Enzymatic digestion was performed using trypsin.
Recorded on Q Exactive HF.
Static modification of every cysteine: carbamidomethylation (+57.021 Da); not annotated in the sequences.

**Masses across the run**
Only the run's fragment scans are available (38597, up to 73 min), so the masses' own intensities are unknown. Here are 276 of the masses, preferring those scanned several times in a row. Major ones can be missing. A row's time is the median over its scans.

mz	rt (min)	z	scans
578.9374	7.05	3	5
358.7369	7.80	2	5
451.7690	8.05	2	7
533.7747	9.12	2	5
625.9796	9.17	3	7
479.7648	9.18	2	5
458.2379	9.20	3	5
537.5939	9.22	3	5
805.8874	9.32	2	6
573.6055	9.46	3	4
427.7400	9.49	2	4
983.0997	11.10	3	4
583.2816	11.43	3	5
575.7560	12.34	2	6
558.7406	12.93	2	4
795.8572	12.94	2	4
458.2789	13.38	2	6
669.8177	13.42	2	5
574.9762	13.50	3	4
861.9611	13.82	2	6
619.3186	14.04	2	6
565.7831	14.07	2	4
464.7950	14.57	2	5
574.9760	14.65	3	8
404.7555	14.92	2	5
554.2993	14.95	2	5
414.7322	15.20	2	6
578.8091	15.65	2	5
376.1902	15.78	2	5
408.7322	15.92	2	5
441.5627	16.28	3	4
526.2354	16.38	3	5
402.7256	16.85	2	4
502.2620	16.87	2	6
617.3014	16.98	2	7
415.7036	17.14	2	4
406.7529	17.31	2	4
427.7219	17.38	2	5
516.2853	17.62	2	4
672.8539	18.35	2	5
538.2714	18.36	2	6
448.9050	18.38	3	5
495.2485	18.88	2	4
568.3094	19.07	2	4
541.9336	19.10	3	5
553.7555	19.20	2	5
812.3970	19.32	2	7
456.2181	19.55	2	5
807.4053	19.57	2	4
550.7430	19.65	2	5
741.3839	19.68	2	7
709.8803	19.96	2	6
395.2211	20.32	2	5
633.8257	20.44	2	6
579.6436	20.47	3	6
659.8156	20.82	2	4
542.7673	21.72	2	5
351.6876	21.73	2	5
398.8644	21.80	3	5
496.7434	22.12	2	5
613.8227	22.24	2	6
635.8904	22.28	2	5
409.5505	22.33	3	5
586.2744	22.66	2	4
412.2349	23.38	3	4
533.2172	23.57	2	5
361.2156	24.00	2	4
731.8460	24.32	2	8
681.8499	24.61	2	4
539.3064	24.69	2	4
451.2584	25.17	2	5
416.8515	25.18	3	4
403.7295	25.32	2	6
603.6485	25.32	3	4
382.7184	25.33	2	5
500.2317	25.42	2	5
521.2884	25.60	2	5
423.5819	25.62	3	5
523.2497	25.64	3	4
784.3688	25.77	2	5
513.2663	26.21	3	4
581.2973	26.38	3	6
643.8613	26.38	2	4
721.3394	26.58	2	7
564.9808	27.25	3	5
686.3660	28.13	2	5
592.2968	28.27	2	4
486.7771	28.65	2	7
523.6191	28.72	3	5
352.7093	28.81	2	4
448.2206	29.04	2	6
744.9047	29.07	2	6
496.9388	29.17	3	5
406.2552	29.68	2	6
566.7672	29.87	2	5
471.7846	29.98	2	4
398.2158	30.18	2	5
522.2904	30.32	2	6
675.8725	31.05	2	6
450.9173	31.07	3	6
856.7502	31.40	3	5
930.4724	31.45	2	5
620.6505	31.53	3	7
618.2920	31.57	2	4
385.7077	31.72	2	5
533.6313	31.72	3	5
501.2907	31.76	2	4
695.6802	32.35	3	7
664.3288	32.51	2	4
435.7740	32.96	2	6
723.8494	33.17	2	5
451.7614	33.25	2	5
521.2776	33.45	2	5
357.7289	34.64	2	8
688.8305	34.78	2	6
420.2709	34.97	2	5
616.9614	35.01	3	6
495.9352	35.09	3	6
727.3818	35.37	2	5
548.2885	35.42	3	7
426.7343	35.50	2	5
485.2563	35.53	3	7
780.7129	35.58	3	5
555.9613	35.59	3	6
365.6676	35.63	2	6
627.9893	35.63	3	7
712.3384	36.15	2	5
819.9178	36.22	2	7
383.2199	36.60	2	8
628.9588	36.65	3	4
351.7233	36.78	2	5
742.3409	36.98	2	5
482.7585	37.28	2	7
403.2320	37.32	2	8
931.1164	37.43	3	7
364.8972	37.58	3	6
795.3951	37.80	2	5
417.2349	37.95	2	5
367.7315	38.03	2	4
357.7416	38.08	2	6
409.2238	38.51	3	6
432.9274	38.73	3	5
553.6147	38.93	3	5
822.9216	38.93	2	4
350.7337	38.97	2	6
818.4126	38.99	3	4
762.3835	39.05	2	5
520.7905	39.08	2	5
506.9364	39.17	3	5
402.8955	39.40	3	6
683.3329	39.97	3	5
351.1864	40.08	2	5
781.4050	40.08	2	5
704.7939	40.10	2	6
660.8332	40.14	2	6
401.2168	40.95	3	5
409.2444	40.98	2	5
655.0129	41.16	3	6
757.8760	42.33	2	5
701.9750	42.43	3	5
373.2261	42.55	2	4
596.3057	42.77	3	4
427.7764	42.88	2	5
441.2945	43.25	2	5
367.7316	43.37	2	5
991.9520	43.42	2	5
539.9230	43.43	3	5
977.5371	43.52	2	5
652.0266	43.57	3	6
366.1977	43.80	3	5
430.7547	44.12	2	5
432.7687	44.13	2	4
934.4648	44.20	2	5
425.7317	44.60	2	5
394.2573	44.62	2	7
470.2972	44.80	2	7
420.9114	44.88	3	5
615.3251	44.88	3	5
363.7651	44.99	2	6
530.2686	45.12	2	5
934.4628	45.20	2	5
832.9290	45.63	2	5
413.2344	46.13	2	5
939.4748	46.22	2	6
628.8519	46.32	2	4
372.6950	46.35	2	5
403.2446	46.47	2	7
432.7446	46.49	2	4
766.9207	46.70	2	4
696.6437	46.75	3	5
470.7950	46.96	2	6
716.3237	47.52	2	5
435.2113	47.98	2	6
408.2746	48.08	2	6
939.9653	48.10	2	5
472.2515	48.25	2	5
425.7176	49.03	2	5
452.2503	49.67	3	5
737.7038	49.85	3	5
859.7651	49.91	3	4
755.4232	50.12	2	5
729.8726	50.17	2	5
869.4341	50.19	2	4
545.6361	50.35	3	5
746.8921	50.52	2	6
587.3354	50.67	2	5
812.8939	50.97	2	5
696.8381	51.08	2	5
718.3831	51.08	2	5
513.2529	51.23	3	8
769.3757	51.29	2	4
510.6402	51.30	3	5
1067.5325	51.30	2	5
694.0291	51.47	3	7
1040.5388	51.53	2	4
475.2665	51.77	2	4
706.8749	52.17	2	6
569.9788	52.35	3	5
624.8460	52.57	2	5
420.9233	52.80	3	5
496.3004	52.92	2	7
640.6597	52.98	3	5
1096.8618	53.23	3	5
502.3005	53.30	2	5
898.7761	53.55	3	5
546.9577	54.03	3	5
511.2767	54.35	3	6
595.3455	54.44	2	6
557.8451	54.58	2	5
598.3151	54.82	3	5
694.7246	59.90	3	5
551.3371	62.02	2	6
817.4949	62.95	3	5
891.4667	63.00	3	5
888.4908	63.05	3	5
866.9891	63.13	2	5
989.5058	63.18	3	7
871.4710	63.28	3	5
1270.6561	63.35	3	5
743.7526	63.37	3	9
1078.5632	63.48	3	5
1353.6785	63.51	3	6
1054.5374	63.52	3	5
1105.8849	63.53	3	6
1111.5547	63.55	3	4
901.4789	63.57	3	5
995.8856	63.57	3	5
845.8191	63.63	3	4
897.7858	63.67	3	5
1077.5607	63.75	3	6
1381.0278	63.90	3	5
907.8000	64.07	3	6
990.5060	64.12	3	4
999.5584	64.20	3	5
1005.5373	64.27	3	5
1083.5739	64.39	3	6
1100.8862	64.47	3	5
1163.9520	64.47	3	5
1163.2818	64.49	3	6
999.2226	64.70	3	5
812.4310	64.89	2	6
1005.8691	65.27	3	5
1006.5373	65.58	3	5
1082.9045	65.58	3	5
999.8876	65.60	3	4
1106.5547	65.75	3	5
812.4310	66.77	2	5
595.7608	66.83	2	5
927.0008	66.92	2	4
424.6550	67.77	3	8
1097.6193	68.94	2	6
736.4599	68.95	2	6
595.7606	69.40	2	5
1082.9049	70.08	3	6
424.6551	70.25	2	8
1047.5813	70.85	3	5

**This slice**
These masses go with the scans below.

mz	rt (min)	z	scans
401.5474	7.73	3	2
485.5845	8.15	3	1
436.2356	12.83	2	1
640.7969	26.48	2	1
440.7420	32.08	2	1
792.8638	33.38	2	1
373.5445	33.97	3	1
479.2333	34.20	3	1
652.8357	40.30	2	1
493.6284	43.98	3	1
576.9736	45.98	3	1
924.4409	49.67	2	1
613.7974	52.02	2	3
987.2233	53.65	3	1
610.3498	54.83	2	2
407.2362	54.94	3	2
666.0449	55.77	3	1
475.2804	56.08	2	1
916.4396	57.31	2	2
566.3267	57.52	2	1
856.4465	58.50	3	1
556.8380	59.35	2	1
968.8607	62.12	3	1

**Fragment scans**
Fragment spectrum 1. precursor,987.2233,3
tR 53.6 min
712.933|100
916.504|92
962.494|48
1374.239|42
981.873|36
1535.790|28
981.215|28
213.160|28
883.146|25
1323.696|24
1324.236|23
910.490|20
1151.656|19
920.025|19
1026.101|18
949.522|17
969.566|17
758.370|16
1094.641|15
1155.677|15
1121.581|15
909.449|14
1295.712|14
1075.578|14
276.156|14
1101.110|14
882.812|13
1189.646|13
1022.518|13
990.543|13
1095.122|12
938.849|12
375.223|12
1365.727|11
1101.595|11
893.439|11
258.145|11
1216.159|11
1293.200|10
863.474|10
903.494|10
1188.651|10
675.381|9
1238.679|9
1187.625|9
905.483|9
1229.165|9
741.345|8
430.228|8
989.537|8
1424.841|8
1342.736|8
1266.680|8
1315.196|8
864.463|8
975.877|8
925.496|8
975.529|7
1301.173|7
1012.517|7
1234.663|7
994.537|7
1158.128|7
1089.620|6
Candidate: LVTGGTENHLVLWDLRPLGLTGNKVEK (90%)
Interpreted peaks: 712.933: y13(2+), 1374.239: y25(2+), 1535.790: b14, 981.215: p-H2O(3+), 213.160: b2, 883.146: y24(3+) iso1, 1323.696: y24(2+), 1151.656: y20(2+), 920.025: y16(2+), 1026.101: y18(2+), 949.522: y26(3+), 969.566: y17(2+), 1094.641: y19(2+), 1155.677: y11, 1121.581: b11, 909.449: b9, 276.156: y2, 882.812: y24(3+), 1022.518: b10, 375.223: y3, 1365.727: y25-NH3(2+), 258.145: y2-H2O, 1216.159: y21(2+), 1293.200: b24(2+), 863.474: y15(2+), 1229.165: b23(2+), 1424.841: y13, 1342.736: b25(2+), 1266.680: y22(2+), 1315.196: y24-NH3(2+), 1234.663: b12

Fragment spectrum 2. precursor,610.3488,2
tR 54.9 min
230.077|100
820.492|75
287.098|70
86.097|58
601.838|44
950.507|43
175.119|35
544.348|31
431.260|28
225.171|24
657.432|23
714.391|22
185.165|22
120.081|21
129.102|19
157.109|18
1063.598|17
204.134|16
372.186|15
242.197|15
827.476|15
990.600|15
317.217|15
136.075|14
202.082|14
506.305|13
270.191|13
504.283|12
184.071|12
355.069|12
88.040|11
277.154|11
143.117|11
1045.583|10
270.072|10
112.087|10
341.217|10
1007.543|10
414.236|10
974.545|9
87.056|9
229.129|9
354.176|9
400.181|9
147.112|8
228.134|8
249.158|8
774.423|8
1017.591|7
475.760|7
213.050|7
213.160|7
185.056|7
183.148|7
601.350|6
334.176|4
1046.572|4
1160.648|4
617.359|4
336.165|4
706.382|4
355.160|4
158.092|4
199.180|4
Candidate: RIPFAELFAR (99%)
Interpreted peaks: 86.097: Imm-L/I, 601.838: p-NH3(2+), 950.507: y8, 175.119: y1, 714.391: b6, 120.081: Imm-F, 157.109: y1-H2O, 1063.598: y9, 242.197: a2, 827.476: b7, 506.305: y4, 270.191: b2, 1045.583: b9, 112.087: Imm-R-NH3, 414.236: b7(2+), 974.545: b8, 229.129: y2-NH3, 1017.591: a9, 475.760: y8(2+), 601.350: p-H2O(2+), 1046.572: y9-NH3, 706.382: y6, 158.092: y1-NH3
Likely also present: NDGIYIINLGK/2 at m/z 610.34, with 147.112: y1, 204.134: y2, 230.077: b2, 287.098: b3, 317.217: y3, 400.181: b4, 431.260: y4, 544.348: y5, 657.432: y6, 820.492: y7, 990.600: y9

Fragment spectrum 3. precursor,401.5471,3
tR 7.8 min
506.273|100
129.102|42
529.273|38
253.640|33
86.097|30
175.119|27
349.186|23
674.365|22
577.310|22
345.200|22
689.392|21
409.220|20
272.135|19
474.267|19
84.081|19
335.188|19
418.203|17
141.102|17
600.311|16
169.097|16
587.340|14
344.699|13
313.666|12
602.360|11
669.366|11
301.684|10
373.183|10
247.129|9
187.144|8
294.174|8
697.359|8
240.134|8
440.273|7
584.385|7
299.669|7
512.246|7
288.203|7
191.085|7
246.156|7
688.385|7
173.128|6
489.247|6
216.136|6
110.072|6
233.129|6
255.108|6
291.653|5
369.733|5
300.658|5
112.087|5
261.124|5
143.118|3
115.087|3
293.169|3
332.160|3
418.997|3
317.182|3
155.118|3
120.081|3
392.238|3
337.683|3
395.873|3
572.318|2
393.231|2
Candidate: RDEKPAPYAR (99%)
Interpreted peaks: 506.273: y4, 529.273: b4, 253.640: y4(2+), 175.119: y1, 349.186: b6(2+), 674.365: y6, 577.310: y5, 409.220: y3, 272.135: b2, 84.081: Imm-K-NH3, 141.102: internal-PA-CO, 169.097: internal-PA, 313.666: b5(2+), 669.366: a6, 373.183: a3, 697.359: b6, 512.246: b4-NH3, 246.156: y2, 489.247: y4-NH3, 233.129: internal-PY-CO, 255.108: b2-NH3, 112.087: Imm-R-NH3, 261.124: internal-PY, 332.160: internal-APY, 337.683: y6(2+), 395.873: p-NH3(3+)

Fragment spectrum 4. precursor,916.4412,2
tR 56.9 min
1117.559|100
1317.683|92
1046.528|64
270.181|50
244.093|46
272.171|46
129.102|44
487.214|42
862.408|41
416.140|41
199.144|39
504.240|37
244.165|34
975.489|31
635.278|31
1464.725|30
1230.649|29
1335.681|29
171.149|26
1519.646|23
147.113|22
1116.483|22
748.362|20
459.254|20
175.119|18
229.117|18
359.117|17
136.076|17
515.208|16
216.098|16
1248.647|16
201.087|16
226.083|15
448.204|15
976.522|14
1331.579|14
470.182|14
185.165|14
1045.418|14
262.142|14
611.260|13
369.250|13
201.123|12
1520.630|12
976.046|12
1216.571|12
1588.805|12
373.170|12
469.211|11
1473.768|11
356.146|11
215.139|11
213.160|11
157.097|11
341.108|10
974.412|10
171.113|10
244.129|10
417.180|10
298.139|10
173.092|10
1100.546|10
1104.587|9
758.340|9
Candidate: NEDGVSIAALNLMNQDK (90%)
Interpreted peaks: 1117.559: y10, 1317.683: y12, 1046.528: y9, 244.093: b2, 129.102: y1-H2O, 487.214: y4-NH3, 862.408: y7, 416.140: b4, 504.240: y4, 975.489: y8, 635.278: y5, 1230.649: y11, 147.113: y1, 748.362: y6, 359.117: b3, 515.208: b5, 216.098: a2, 226.083: b2-H2O, 262.142: y2, 369.250: internal-IAAL, 201.123: internal-SI, 1588.805: y15, 373.170: y3-NH3, 1473.768: y14, 157.097: internal-GV, 341.108: b3-H2O, 244.129: y2-H2O, 1100.546: y10-NH3

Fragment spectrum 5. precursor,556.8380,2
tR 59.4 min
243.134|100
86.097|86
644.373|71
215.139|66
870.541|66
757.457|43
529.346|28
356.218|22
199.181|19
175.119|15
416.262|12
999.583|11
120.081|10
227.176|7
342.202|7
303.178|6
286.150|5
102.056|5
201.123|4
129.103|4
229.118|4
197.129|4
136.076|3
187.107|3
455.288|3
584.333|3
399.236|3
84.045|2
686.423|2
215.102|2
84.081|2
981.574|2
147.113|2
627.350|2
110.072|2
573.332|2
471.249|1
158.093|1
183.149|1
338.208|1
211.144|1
Candidate: LELIDIIQR (50%) / LEIIDLLQR (50%)
Interpreted peaks (first sequence): 243.134: b2, 86.097: Imm-L/I, 644.373: y5, 215.139: a2, 870.541: y7, 757.457: y6, 529.346: y4, 356.218: b3, 199.181: internal-LI-CO, 175.119: y1, 416.262: y3, 999.583: y8, 227.176: internal-LI, 342.202: internal-LID, 303.178: y2, 286.150: y2-NH3, 102.056: Imm-E, 201.123: internal-ID-CO, 229.118: internal-ID, 455.288: internal-LIDI, 584.333: b5, 399.236: y3-NH3, 84.045: Imm-E-H2O, 981.574: y8-H2O, 627.350: y5-NH3, 471.249: internal-ELID, 158.093: y1-NH3, 338.208: b3-H2O

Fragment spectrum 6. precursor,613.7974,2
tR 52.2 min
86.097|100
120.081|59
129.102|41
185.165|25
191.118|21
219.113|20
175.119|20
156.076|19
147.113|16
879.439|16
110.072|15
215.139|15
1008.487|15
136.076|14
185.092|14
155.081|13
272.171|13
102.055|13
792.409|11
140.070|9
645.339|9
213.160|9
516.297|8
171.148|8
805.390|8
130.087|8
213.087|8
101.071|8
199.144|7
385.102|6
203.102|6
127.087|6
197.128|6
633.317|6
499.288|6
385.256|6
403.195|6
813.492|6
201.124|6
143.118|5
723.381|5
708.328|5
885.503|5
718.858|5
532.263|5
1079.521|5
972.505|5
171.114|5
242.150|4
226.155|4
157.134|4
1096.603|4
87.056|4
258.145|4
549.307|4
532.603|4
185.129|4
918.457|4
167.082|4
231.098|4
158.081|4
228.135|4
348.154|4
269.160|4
Candidate: FAESFEMIPR (99%)
Interpreted peaks: 86.097: Imm-L/I, 120.081: Imm-F, 191.118: a2, 219.113: b2, 175.119: y1, 879.439: y7, 1008.487: y8, 272.171: y2, 102.055: Imm-E, 792.409: y6, 645.339: y5, 516.297: y4, 385.256: y3, 1079.521: y9, 348.154: b3

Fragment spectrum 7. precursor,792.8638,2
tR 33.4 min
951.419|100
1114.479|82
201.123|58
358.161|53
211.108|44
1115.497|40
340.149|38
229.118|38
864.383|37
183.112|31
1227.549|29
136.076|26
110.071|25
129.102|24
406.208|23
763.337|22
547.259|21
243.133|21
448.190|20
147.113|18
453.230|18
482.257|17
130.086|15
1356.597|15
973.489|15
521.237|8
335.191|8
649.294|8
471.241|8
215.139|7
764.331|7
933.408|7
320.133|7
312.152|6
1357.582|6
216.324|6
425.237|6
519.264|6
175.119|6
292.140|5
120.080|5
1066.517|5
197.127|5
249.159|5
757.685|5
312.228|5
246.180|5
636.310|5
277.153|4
Candidate: EVELYSTNQDCVK (99%)
Interpreted peaks: 951.419: y8, 1114.479: y9, 201.123: a2, 358.161: b3, 211.108: b2-H2O, 340.149: b3-H2O, 229.118: b2, 864.383: y7, 1227.549: y10, 136.076: Imm-Y, 129.102: y1-H2O, 406.208: y3, 763.337: y6, 243.133: internal-EL, 147.113: y1, 453.230: b4-H2O, 130.086: y1-NH3, 1356.597: y11, 521.237: y4, 649.294: y5, 471.241: b4, 215.139: internal-EL-CO, 933.408: y8-H2O, 249.159: internal-LY-CO, 246.180: y2, 277.153: internal-LY

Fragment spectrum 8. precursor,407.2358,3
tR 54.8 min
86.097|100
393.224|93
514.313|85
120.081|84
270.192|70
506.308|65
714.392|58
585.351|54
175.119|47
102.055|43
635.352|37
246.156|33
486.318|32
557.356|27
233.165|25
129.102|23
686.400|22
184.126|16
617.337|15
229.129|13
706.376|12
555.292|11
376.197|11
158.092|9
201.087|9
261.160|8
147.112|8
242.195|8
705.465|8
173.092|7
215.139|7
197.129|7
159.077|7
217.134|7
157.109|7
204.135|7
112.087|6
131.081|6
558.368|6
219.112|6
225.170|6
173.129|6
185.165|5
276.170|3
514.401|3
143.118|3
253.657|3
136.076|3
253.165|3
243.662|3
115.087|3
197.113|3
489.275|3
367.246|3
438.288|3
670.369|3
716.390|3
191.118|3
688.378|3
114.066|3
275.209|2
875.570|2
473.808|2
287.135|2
Same neutral mass as scan 2, at another charge and at about the same time. Recurring here: that scan's b2, b6, y1 and y4.
Candidate: RIPFAELFAR (99%)
Interpreted peaks: 86.097: Imm-L/I, 393.224: y3, 514.313: b4, 120.081: Imm-F, 270.192: b2, 506.308: y4, 714.392: b6, 585.351: b5, 175.119: y1, 102.055: Imm-E, 635.352: y5, 246.156: y2, 486.318: a4, 557.356: a5, 233.165: internal-LF-CO, 686.400: a6, 184.126: b3(2+), 617.337: y5-H2O, 229.129: y2-NH3, 376.197: y3-NH3, 158.092: y1-NH3, 201.087: internal-AE, 261.160: internal-LF, 242.195: a2, 173.092: internal-AE-CO, 157.109: y1-H2O, 112.087: Imm-R-NH3, 219.112: internal-FA, 253.657: y4(2+), 253.165: b2-NH3, 197.113: y3(2+), 367.246: b3, 191.118: internal-FA-CO, 688.378: y6-H2O

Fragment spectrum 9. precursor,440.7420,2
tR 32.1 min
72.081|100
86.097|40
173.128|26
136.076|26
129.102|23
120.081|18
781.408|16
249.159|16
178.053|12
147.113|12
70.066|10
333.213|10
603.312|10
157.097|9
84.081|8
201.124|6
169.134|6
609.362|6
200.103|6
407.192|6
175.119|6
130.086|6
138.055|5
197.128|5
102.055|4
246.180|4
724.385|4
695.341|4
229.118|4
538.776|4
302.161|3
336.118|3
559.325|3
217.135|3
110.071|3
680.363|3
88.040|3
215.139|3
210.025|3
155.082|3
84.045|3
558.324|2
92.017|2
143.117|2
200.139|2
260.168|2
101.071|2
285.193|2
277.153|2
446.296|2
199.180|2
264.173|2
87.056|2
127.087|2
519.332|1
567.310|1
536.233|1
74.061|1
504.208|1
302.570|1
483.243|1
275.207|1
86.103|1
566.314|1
Candidate: VGDYLSVK (99%)
Interpreted peaks: 72.081: Imm-V, 86.097: Imm-L/I, 173.128: internal-LS-CO, 136.076: Imm-Y, 129.102: a2, 781.408: y7, 249.159: internal-YL-CO, 147.113: y1, 333.213: y3, 157.097: b2, 84.081: Imm-K-NH3, 201.124: internal-LS, 609.362: y5, 130.086: y1-NH3, 246.180: y2, 724.385: y6, 336.118: internal-GDY, 88.040: Imm-D, 215.139: y4-NH3(2+), 277.153: internal-YL, 446.296: y4

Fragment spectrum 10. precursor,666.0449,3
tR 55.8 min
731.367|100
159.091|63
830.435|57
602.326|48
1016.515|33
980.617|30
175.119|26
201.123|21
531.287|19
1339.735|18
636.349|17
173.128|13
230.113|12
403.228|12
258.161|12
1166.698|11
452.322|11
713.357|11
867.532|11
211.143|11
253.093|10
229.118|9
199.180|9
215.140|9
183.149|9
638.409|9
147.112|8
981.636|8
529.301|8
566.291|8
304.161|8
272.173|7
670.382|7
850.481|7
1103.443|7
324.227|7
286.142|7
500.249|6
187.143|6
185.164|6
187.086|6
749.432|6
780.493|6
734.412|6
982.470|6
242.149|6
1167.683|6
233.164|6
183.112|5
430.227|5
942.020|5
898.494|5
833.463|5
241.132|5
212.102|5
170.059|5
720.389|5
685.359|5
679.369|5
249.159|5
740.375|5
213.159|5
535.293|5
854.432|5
Candidate: LSTQVKPLLWVEAQVER (95%)
Interpreted peaks: 731.367: y6, 159.091: Imm-W, 830.435: y7, 602.326: y5, 1016.515: y8, 980.617: b9, 175.119: y1, 201.123: b2, 531.287: y4, 1339.735: y11, 173.128: a2, 230.113: internal-TQ, 403.228: y3, 1166.698: b10, 452.322: internal-KPLL, 713.357: y6-H2O, 867.532: b8, 211.143: internal-PL, 229.118: internal-VE, 183.149: internal-PL-CO, 529.301: b5, 304.161: y2, 324.227: internal-PLL, 500.249: y8-NH3(2+), 734.412: y12(2+), 183.112: b2-H2O, 430.227: b4, 942.020: y16(2+), 212.102: internal-TQ-H2O

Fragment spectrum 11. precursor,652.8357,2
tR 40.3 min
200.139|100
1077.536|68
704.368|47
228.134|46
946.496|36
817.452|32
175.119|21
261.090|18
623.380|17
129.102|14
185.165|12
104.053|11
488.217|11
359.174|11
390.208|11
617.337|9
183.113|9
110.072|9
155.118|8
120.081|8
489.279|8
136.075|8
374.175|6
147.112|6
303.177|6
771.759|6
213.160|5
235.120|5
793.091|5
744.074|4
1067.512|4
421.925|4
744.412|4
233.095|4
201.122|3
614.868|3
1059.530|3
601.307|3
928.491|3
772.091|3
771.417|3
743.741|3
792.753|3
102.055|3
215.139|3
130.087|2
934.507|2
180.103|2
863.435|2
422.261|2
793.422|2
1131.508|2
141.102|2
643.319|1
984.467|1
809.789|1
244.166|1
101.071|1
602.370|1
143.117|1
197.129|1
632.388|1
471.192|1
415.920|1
Candidate: NIMEISQVSGAR (99%)
Interpreted peaks: 200.139: a2, 1077.536: y10, 704.368: y7, 228.134: b2, 946.496: y9, 817.452: y8, 175.119: y1, 261.090: internal-ME, 104.053: Imm-M, 488.217: b4, 359.174: b3, 390.208: y4, 617.337: y6, 183.113: internal-IS-H2O, 489.279: y5, 374.175: internal-IME, 303.177: y3, 233.095: internal-ME-CO, 201.122: internal-IS, 601.307: b5, 928.491: y9-H2O, 102.055: Imm-E, 101.071: Imm-Q, 471.192: b4-NH3

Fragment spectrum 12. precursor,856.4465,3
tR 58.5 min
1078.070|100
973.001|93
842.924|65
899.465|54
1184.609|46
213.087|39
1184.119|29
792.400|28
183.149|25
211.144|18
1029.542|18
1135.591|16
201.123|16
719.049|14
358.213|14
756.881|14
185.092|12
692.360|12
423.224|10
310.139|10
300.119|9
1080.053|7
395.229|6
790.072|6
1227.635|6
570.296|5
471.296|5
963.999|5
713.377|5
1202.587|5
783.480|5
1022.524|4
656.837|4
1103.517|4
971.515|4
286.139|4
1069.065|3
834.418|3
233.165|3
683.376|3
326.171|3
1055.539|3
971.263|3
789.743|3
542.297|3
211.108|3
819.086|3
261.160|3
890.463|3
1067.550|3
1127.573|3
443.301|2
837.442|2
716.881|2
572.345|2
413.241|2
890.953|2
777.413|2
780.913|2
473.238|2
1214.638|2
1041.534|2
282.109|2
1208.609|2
Candidate: ISPDPIFLTAEASSVGGFYAVNRR (99%)
Interpreted peaks: 1078.070: y20(2+), 973.001: y18(2+), 842.924: y16(2+), 899.465: y17(2+), 1184.609: b11, 213.087: internal-PD, 1184.119: y22(2+), 792.400: y15(2+), 183.149: internal-PI-CO, 211.144: internal-PI, 1029.542: y19(2+), 1135.591: y21(2+), 201.123: b2, 358.213: internal-PIF, 756.881: y14(2+), 185.092: internal-SP, 692.360: y13(2+), 423.224: internal-PDPI, 310.139: internal-PDP, 300.119: internal-SPD, 790.072: y22(3+) iso1, 1227.635: y23(2+), 570.296: internal-PDPIF, 471.296: internal-PIFL, 963.999: y18-H2O(2+), 1022.524: y9-NH3, 656.837: y12(2+), 1069.065: y20-H2O(2+), 834.418: y16-NH3(2+), 233.165: internal-IF-CO, 683.376: internal-PDPIFL, 326.171: internal-DPI, 789.743: y22(3+), 261.160: internal-IF, 890.463: y17-H2O(2+), 572.345: internal-PIFLT, 890.953: y17-NH3(2+), 473.238: internal-DPIF, 282.109: internal-SPD-H2O, 1208.609: y11-NH3

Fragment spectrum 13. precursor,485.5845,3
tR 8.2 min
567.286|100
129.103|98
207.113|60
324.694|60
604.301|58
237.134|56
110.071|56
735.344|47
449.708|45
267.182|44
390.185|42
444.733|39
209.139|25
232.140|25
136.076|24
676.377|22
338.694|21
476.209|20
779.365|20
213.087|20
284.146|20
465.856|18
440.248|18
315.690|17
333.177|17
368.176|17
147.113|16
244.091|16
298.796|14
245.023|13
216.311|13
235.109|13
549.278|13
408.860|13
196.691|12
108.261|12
Candidate: HVKPVDPDPHGEK (90%)
Interpreted peaks: 567.286: y5, 129.103: y1-H2O, 237.134: b2, 110.071: Imm-H, 390.185: y7(2+), 444.733: b8(2+), 209.139: a2, 676.377: b6, 338.694: b6(2+), 779.365: y7, 284.146: y5(2+), 440.248: internal-KPVD, 333.177: y3, 147.113: y1, 549.278: y5-H2O

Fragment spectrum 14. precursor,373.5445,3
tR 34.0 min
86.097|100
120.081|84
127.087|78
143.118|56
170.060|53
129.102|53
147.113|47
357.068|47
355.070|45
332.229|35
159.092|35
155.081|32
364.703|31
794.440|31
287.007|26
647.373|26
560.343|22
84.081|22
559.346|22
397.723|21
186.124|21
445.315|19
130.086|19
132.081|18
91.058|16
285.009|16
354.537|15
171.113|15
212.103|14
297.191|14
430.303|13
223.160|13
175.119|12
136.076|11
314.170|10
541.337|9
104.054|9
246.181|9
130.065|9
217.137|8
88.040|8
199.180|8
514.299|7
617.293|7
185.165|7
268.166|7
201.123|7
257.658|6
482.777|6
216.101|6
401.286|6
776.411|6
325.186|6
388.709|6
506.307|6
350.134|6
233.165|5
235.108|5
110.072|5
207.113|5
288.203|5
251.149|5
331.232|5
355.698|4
Candidate: GPGLFSDIGKK (99%)
Interpreted peaks: 86.097: Imm-L/I, 120.081: Imm-F, 127.087: a2, 143.118: internal-GL-CO, 129.102: y1-H2O, 147.113: y1, 332.229: y3, 155.081: b2, 794.440: y7, 647.373: y6, 560.343: y5, 84.081: Imm-K-NH3, 397.723: y7(2+), 186.124: internal-GK, 445.315: y4, 130.086: y1-NH3, 354.537: y10(3+), 171.113: internal-GL, 212.103: b3, 297.191: a4, 223.160: y4(2+), 88.040: Imm-D, 617.293: internal-PGLFSD, 268.166: internal-PGL, 482.777: y9(2+), 325.186: b4, 350.134: internal-FSD, 235.108: internal-FS, 207.113: internal-FS-CO

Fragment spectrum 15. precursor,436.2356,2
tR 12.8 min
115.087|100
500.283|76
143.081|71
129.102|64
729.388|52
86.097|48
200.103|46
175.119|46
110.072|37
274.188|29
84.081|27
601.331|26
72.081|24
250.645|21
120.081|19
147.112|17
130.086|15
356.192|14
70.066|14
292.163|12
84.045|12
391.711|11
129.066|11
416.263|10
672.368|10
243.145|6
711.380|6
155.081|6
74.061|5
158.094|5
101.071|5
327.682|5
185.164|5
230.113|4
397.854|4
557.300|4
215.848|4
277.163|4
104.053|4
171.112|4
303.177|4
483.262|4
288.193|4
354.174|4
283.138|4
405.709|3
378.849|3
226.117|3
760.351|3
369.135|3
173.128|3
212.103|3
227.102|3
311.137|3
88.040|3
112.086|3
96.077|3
Candidate: AAGATPEVR (95%)
Interpreted peaks: 115.087: a2, 500.283: y4, 143.081: b2, 729.388: y7, 200.103: b3, 175.119: y1, 274.188: y2, 601.331: y5, 72.081: Imm-V, 250.645: y4(2+), 356.192: y7-H2O(2+), 70.066: Imm-P, 292.163: y5-H2O(2+), 84.045: Imm-E-H2O, 391.711: y8-H2O(2+), 129.066: internal-AG, 672.368: y6, 711.380: y7-H2O, 74.061: Imm-T, 158.094: y1-NH3, 101.071: internal-AG-CO, 327.682: y6-H2O(2+), 230.113: internal-GAT, 354.174: b5-H2O, 212.103: internal-GAT-H2O, 227.102: internal-PE, 112.086: Imm-R-NH3

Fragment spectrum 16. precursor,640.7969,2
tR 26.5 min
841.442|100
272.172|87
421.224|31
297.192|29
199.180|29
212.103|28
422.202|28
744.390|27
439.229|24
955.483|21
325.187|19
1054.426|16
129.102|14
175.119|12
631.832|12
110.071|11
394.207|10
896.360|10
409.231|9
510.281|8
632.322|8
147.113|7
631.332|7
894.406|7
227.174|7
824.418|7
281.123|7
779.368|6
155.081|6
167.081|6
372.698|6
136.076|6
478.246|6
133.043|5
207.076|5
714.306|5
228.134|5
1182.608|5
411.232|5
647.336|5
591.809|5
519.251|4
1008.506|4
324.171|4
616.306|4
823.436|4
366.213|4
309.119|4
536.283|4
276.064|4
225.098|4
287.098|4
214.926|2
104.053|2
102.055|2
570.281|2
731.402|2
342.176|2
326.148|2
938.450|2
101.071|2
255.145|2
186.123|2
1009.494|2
Candidate: IICDYQTDPR (90%)
Interpreted peaks: 272.172: y2, 199.180: a2, 1054.426: y8, 175.119: y1, 894.406: b7, 227.174: b2, 779.368: y6, 136.076: Imm-Y, 133.043: Imm-C(cam), 616.306: y5, 101.071: Imm-Q, 255.145: y2-NH3

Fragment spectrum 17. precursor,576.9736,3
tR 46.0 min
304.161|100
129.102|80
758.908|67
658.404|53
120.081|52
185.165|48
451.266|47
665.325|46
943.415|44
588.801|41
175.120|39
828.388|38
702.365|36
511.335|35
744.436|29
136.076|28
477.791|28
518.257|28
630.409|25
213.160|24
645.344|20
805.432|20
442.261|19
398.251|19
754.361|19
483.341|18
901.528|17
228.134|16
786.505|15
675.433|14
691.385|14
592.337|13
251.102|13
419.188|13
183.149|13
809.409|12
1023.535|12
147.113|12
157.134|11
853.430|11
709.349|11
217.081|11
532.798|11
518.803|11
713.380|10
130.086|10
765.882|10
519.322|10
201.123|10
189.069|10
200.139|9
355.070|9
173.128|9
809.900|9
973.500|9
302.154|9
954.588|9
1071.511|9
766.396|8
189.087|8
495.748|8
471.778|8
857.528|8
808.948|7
Candidate: RLQLFKDYFVDER (99%)
Interpreted peaks: 304.161: y2, 658.404: b5, 120.081: Imm-F, 451.266: b7(2+), 665.325: y5, 943.415: y7, 175.120: y1, 828.388: y6, 511.335: b4, 136.076: Imm-Y, 518.257: y4, 630.409: a5, 442.261: b7-H2O(2+), 398.251: b3, 483.341: a4, 901.528: b7, 786.505: b6, 419.188: y3, 532.798: b8(2+), 713.380: b11(2+), 1071.511: y8

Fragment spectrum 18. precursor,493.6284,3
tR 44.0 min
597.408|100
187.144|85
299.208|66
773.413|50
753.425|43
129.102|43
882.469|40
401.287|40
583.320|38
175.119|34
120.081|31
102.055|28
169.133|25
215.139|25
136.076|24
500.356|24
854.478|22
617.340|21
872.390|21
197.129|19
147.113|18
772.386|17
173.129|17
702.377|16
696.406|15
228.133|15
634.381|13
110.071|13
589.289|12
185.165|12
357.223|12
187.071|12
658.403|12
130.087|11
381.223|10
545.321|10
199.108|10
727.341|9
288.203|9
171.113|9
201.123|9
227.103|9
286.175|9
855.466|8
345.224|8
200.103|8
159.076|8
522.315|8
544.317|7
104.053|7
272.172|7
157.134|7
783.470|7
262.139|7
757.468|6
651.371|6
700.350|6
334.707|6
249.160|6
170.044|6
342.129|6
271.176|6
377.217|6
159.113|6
Candidate: SLRPELGEPVILR (99%)
Interpreted peaks: 597.408: y5, 299.208: y5(2+), 753.425: b7, 882.469: b8, 401.287: y3, 583.320: b5, 175.119: y1, 102.055: Imm-E, 500.356: y4, 854.478: a8, 173.129: a2, 696.406: b6, 357.223: b3, 288.203: y2, 201.123: b2, 783.470: y7, 271.176: y2-NH3, 377.217: b7(2+)

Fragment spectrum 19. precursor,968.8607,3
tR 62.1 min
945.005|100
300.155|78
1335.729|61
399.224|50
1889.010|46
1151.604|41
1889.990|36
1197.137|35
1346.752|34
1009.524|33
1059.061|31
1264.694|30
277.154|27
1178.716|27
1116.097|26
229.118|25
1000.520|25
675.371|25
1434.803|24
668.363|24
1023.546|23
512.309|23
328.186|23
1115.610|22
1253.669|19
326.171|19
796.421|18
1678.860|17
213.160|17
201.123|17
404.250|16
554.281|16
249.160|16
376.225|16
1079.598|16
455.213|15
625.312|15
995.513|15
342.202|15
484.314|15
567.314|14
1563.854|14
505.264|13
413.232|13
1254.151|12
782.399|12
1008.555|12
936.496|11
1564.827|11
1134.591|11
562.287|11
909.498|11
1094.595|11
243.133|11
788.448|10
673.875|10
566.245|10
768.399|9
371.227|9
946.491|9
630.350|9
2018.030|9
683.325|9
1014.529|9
Candidate: GIEVLYLVEPIDEVAIQNLQTYKEK (99%)
Interpreted peaks: 945.005: y16(2+), 300.155: b3, 1335.729: y11, 399.224: b4, 1889.010: y16, 1151.604: y9, 1197.137: y20(2+), 1009.524: y17(2+), 1059.061: y18(2+), 1264.694: y10, 277.154: internal-LY, 229.118: internal-EV, 1000.520: y17-H2O(2+), 675.371: b6, 1434.803: y12, 668.363: y5, 1023.546: y8, 512.309: b5, 1115.610: y19(2+), 1253.669: y21(2+), 326.171: y5-NH3(2+), 796.421: y6, 1678.860: y14, 213.160: internal-VL, 201.123: internal-EV-CO, 404.250: y3, 554.281: internal-PIDEV, 249.160: internal-LY-CO, 376.225: internal-VLY, 455.213: internal-EPID, 342.202: internal-IEV, 484.314: a5, 567.314: y4, 1563.854: y13, 505.264: internal-EVLY, 936.496: y16-NH3(2+), 1134.591: y9-NH3, 909.498: y7, 243.133: internal-IE, 788.448: b7, 371.227: a4, 2018.030: y17

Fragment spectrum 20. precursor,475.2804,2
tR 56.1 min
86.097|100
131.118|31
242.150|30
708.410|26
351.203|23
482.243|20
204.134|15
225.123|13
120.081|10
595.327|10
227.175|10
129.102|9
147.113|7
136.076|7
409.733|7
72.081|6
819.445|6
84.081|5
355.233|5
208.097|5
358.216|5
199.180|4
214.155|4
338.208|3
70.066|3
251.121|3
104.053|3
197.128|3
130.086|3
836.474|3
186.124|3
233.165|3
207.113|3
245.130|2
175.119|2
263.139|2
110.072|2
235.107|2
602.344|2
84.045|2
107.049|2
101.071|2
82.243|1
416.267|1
Candidate: LQLIMFGK (99%)
Interpreted peaks: 86.097: Imm-L/I, 242.150: b2, 708.410: y6, 351.203: y3, 482.243: y4, 204.134: y2, 225.123: b2-NH3, 120.081: Imm-F, 595.327: y5, 227.175: internal-LI, 129.102: y1-H2O, 147.113: y1, 819.445: y7-NH3, 84.081: Imm-K-NH3, 355.233: b3, 358.216: internal-LIM, 199.180: internal-LI-CO, 214.155: a2, 338.208: b3-NH3, 104.053: Imm-M, 130.086: y1-NH3, 836.474: y7, 186.124: y2-H2O, 245.130: internal-IM, 84.045: Imm-Q-NH3, 101.071: Imm-Q

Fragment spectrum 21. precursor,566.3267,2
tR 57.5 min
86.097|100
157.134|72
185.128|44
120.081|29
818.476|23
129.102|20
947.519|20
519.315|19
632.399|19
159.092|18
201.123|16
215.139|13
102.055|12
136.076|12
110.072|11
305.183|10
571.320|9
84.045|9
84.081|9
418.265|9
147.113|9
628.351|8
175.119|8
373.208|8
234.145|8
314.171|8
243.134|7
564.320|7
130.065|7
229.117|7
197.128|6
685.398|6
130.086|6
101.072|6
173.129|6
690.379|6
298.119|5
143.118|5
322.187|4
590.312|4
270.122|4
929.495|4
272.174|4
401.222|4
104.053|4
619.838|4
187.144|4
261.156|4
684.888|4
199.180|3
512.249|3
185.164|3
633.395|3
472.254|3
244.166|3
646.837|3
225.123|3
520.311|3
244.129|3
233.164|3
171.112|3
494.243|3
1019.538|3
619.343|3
Candidate: ALEWLTLASK (99%)
Interpreted peaks: 86.097: Imm-L/I, 157.134: a2, 185.128: b2, 818.476: y7, 129.102: y1-H2O, 947.519: y8, 519.315: y5, 632.399: y6, 159.092: Imm-W, 215.139: internal-LT, 102.055: Imm-E, 305.183: y3, 84.045: Imm-E-H2O, 84.081: Imm-K-NH3, 418.265: y4, 147.113: y1, 373.208: internal-TLAS, 234.145: y2, 314.171: b3, 243.134: internal-LE, 197.128: internal-LT-H2O, 130.086: y1-NH3, 187.144: internal-LT-CO, 225.123: internal-LE-H2O

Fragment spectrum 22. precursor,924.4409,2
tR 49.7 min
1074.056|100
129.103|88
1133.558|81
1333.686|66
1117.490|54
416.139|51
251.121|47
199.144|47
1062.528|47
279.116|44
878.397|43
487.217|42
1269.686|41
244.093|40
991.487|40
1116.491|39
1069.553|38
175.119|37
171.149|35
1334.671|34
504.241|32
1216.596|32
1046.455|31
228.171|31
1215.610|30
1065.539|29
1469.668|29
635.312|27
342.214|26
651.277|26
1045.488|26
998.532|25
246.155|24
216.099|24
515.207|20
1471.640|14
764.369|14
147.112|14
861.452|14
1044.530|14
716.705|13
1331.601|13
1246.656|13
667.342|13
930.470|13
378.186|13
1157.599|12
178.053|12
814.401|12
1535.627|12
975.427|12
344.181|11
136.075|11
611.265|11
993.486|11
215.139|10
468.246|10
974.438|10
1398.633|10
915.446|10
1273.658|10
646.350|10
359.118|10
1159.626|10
Against scan 4, the neutral mass is about 16.00 Da heavier. Shared peaks include that scan's b2, b3, b4, b5, y1 and y4. Shifted by that mass: that scan's y5 to 651.277, y6 to 764.369, y7 to 878.397, y8 to 991.487, y9 to 1062.528.
Candidate: NEDGVSIAALNLM(+15.99)NQDK (99%)
Interpreted peaks: 129.103: y1-H2O, 1133.558: y10, 1333.686: y12, 416.139: b4, 1062.528: y9, 878.397: y7, 487.217: y4-NH3, 1269.686: y12-CH4SO, 244.093: b2, 991.487: y8, 504.241: y4, 651.277: y5, 1045.488: y9-NH3, 998.532: y9-CH4SO, 216.099: a2, 515.207: b5, 764.369: y6, 147.112: y1, 1044.530: y9-H2O, 1246.656: y11, 667.342: y12(2+), 814.401: y7-CH4SO, 915.446: p-H2O(2+), 359.118: b3

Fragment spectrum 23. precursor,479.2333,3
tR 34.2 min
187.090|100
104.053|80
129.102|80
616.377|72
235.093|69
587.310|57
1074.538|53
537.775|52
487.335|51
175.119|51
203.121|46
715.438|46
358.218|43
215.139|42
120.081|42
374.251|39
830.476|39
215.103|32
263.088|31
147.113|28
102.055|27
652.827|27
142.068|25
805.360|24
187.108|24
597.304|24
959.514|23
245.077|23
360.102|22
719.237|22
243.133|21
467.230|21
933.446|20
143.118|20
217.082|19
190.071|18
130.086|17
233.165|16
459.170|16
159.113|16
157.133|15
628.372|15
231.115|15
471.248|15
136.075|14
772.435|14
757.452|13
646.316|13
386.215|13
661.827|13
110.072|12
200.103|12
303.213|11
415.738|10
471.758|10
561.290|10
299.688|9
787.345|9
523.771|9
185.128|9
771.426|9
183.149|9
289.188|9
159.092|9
Candidate: MMVDEDVELAKR (99%)
Interpreted peaks: 104.053: Imm-M, 616.377: y5, 235.093: a2, 587.310: y10(2+), 1074.538: y9, 537.775: y9(2+), 487.335: y4, 175.119: y1, 203.121: internal-MV-CO, 715.438: y6, 215.139: internal-EL-CO, 374.251: y3, 830.476: y7, 215.103: internal-VD, 263.088: b2, 102.055: Imm-E, 652.827: y11(2+), 187.108: internal-VD-CO, 959.514: y8, 245.077: b2-H2O, 360.102: internal-DED, 243.133: internal-EL, 459.170: b4-H2O, 157.133: internal-LA-CO, 231.115: internal-MV, 303.213: y2, 415.738: y7(2+), 299.688: y5-H2O(2+), 185.128: internal-LA

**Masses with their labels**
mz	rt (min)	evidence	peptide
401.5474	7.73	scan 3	RDEKPAPYAR
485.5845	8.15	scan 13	HVKPVDPDPHGEK
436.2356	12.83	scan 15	AAGATPEVR
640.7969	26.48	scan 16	IICDYQTDPR
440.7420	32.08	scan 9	VGDYLSVK
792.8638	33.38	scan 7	EVELYSTNQDCVK
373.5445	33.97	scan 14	GPGLFSDIGKK
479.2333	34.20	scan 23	MMVDEDVELAKR
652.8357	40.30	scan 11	NIMEISQVSGAR
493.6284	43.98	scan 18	SLRPELGEPVILR
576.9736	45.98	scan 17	RLQLFKDYFVDER
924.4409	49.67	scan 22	NEDGVSIAALNLM(+15.99)NQDK
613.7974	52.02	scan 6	FAESFEMIPR
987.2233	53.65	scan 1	LVTGGTENHLVLWDLRPLGLTGNKVEK
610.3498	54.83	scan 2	RIPFAELFAR
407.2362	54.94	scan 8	RIPFAELFAR
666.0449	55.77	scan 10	LSTQVKPLLWVEAQVER
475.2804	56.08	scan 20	LQLIMFGK
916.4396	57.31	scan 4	NEDGVSIAALNLMNQDK
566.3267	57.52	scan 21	ALEWLTLASK
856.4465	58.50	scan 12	ISPDPIFLTAEASSVGGFYAVNRR
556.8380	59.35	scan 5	LELIDIIQR (I or L uncertain)
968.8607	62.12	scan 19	GIEVLYLVEPIDEVAIQNLQTYKEK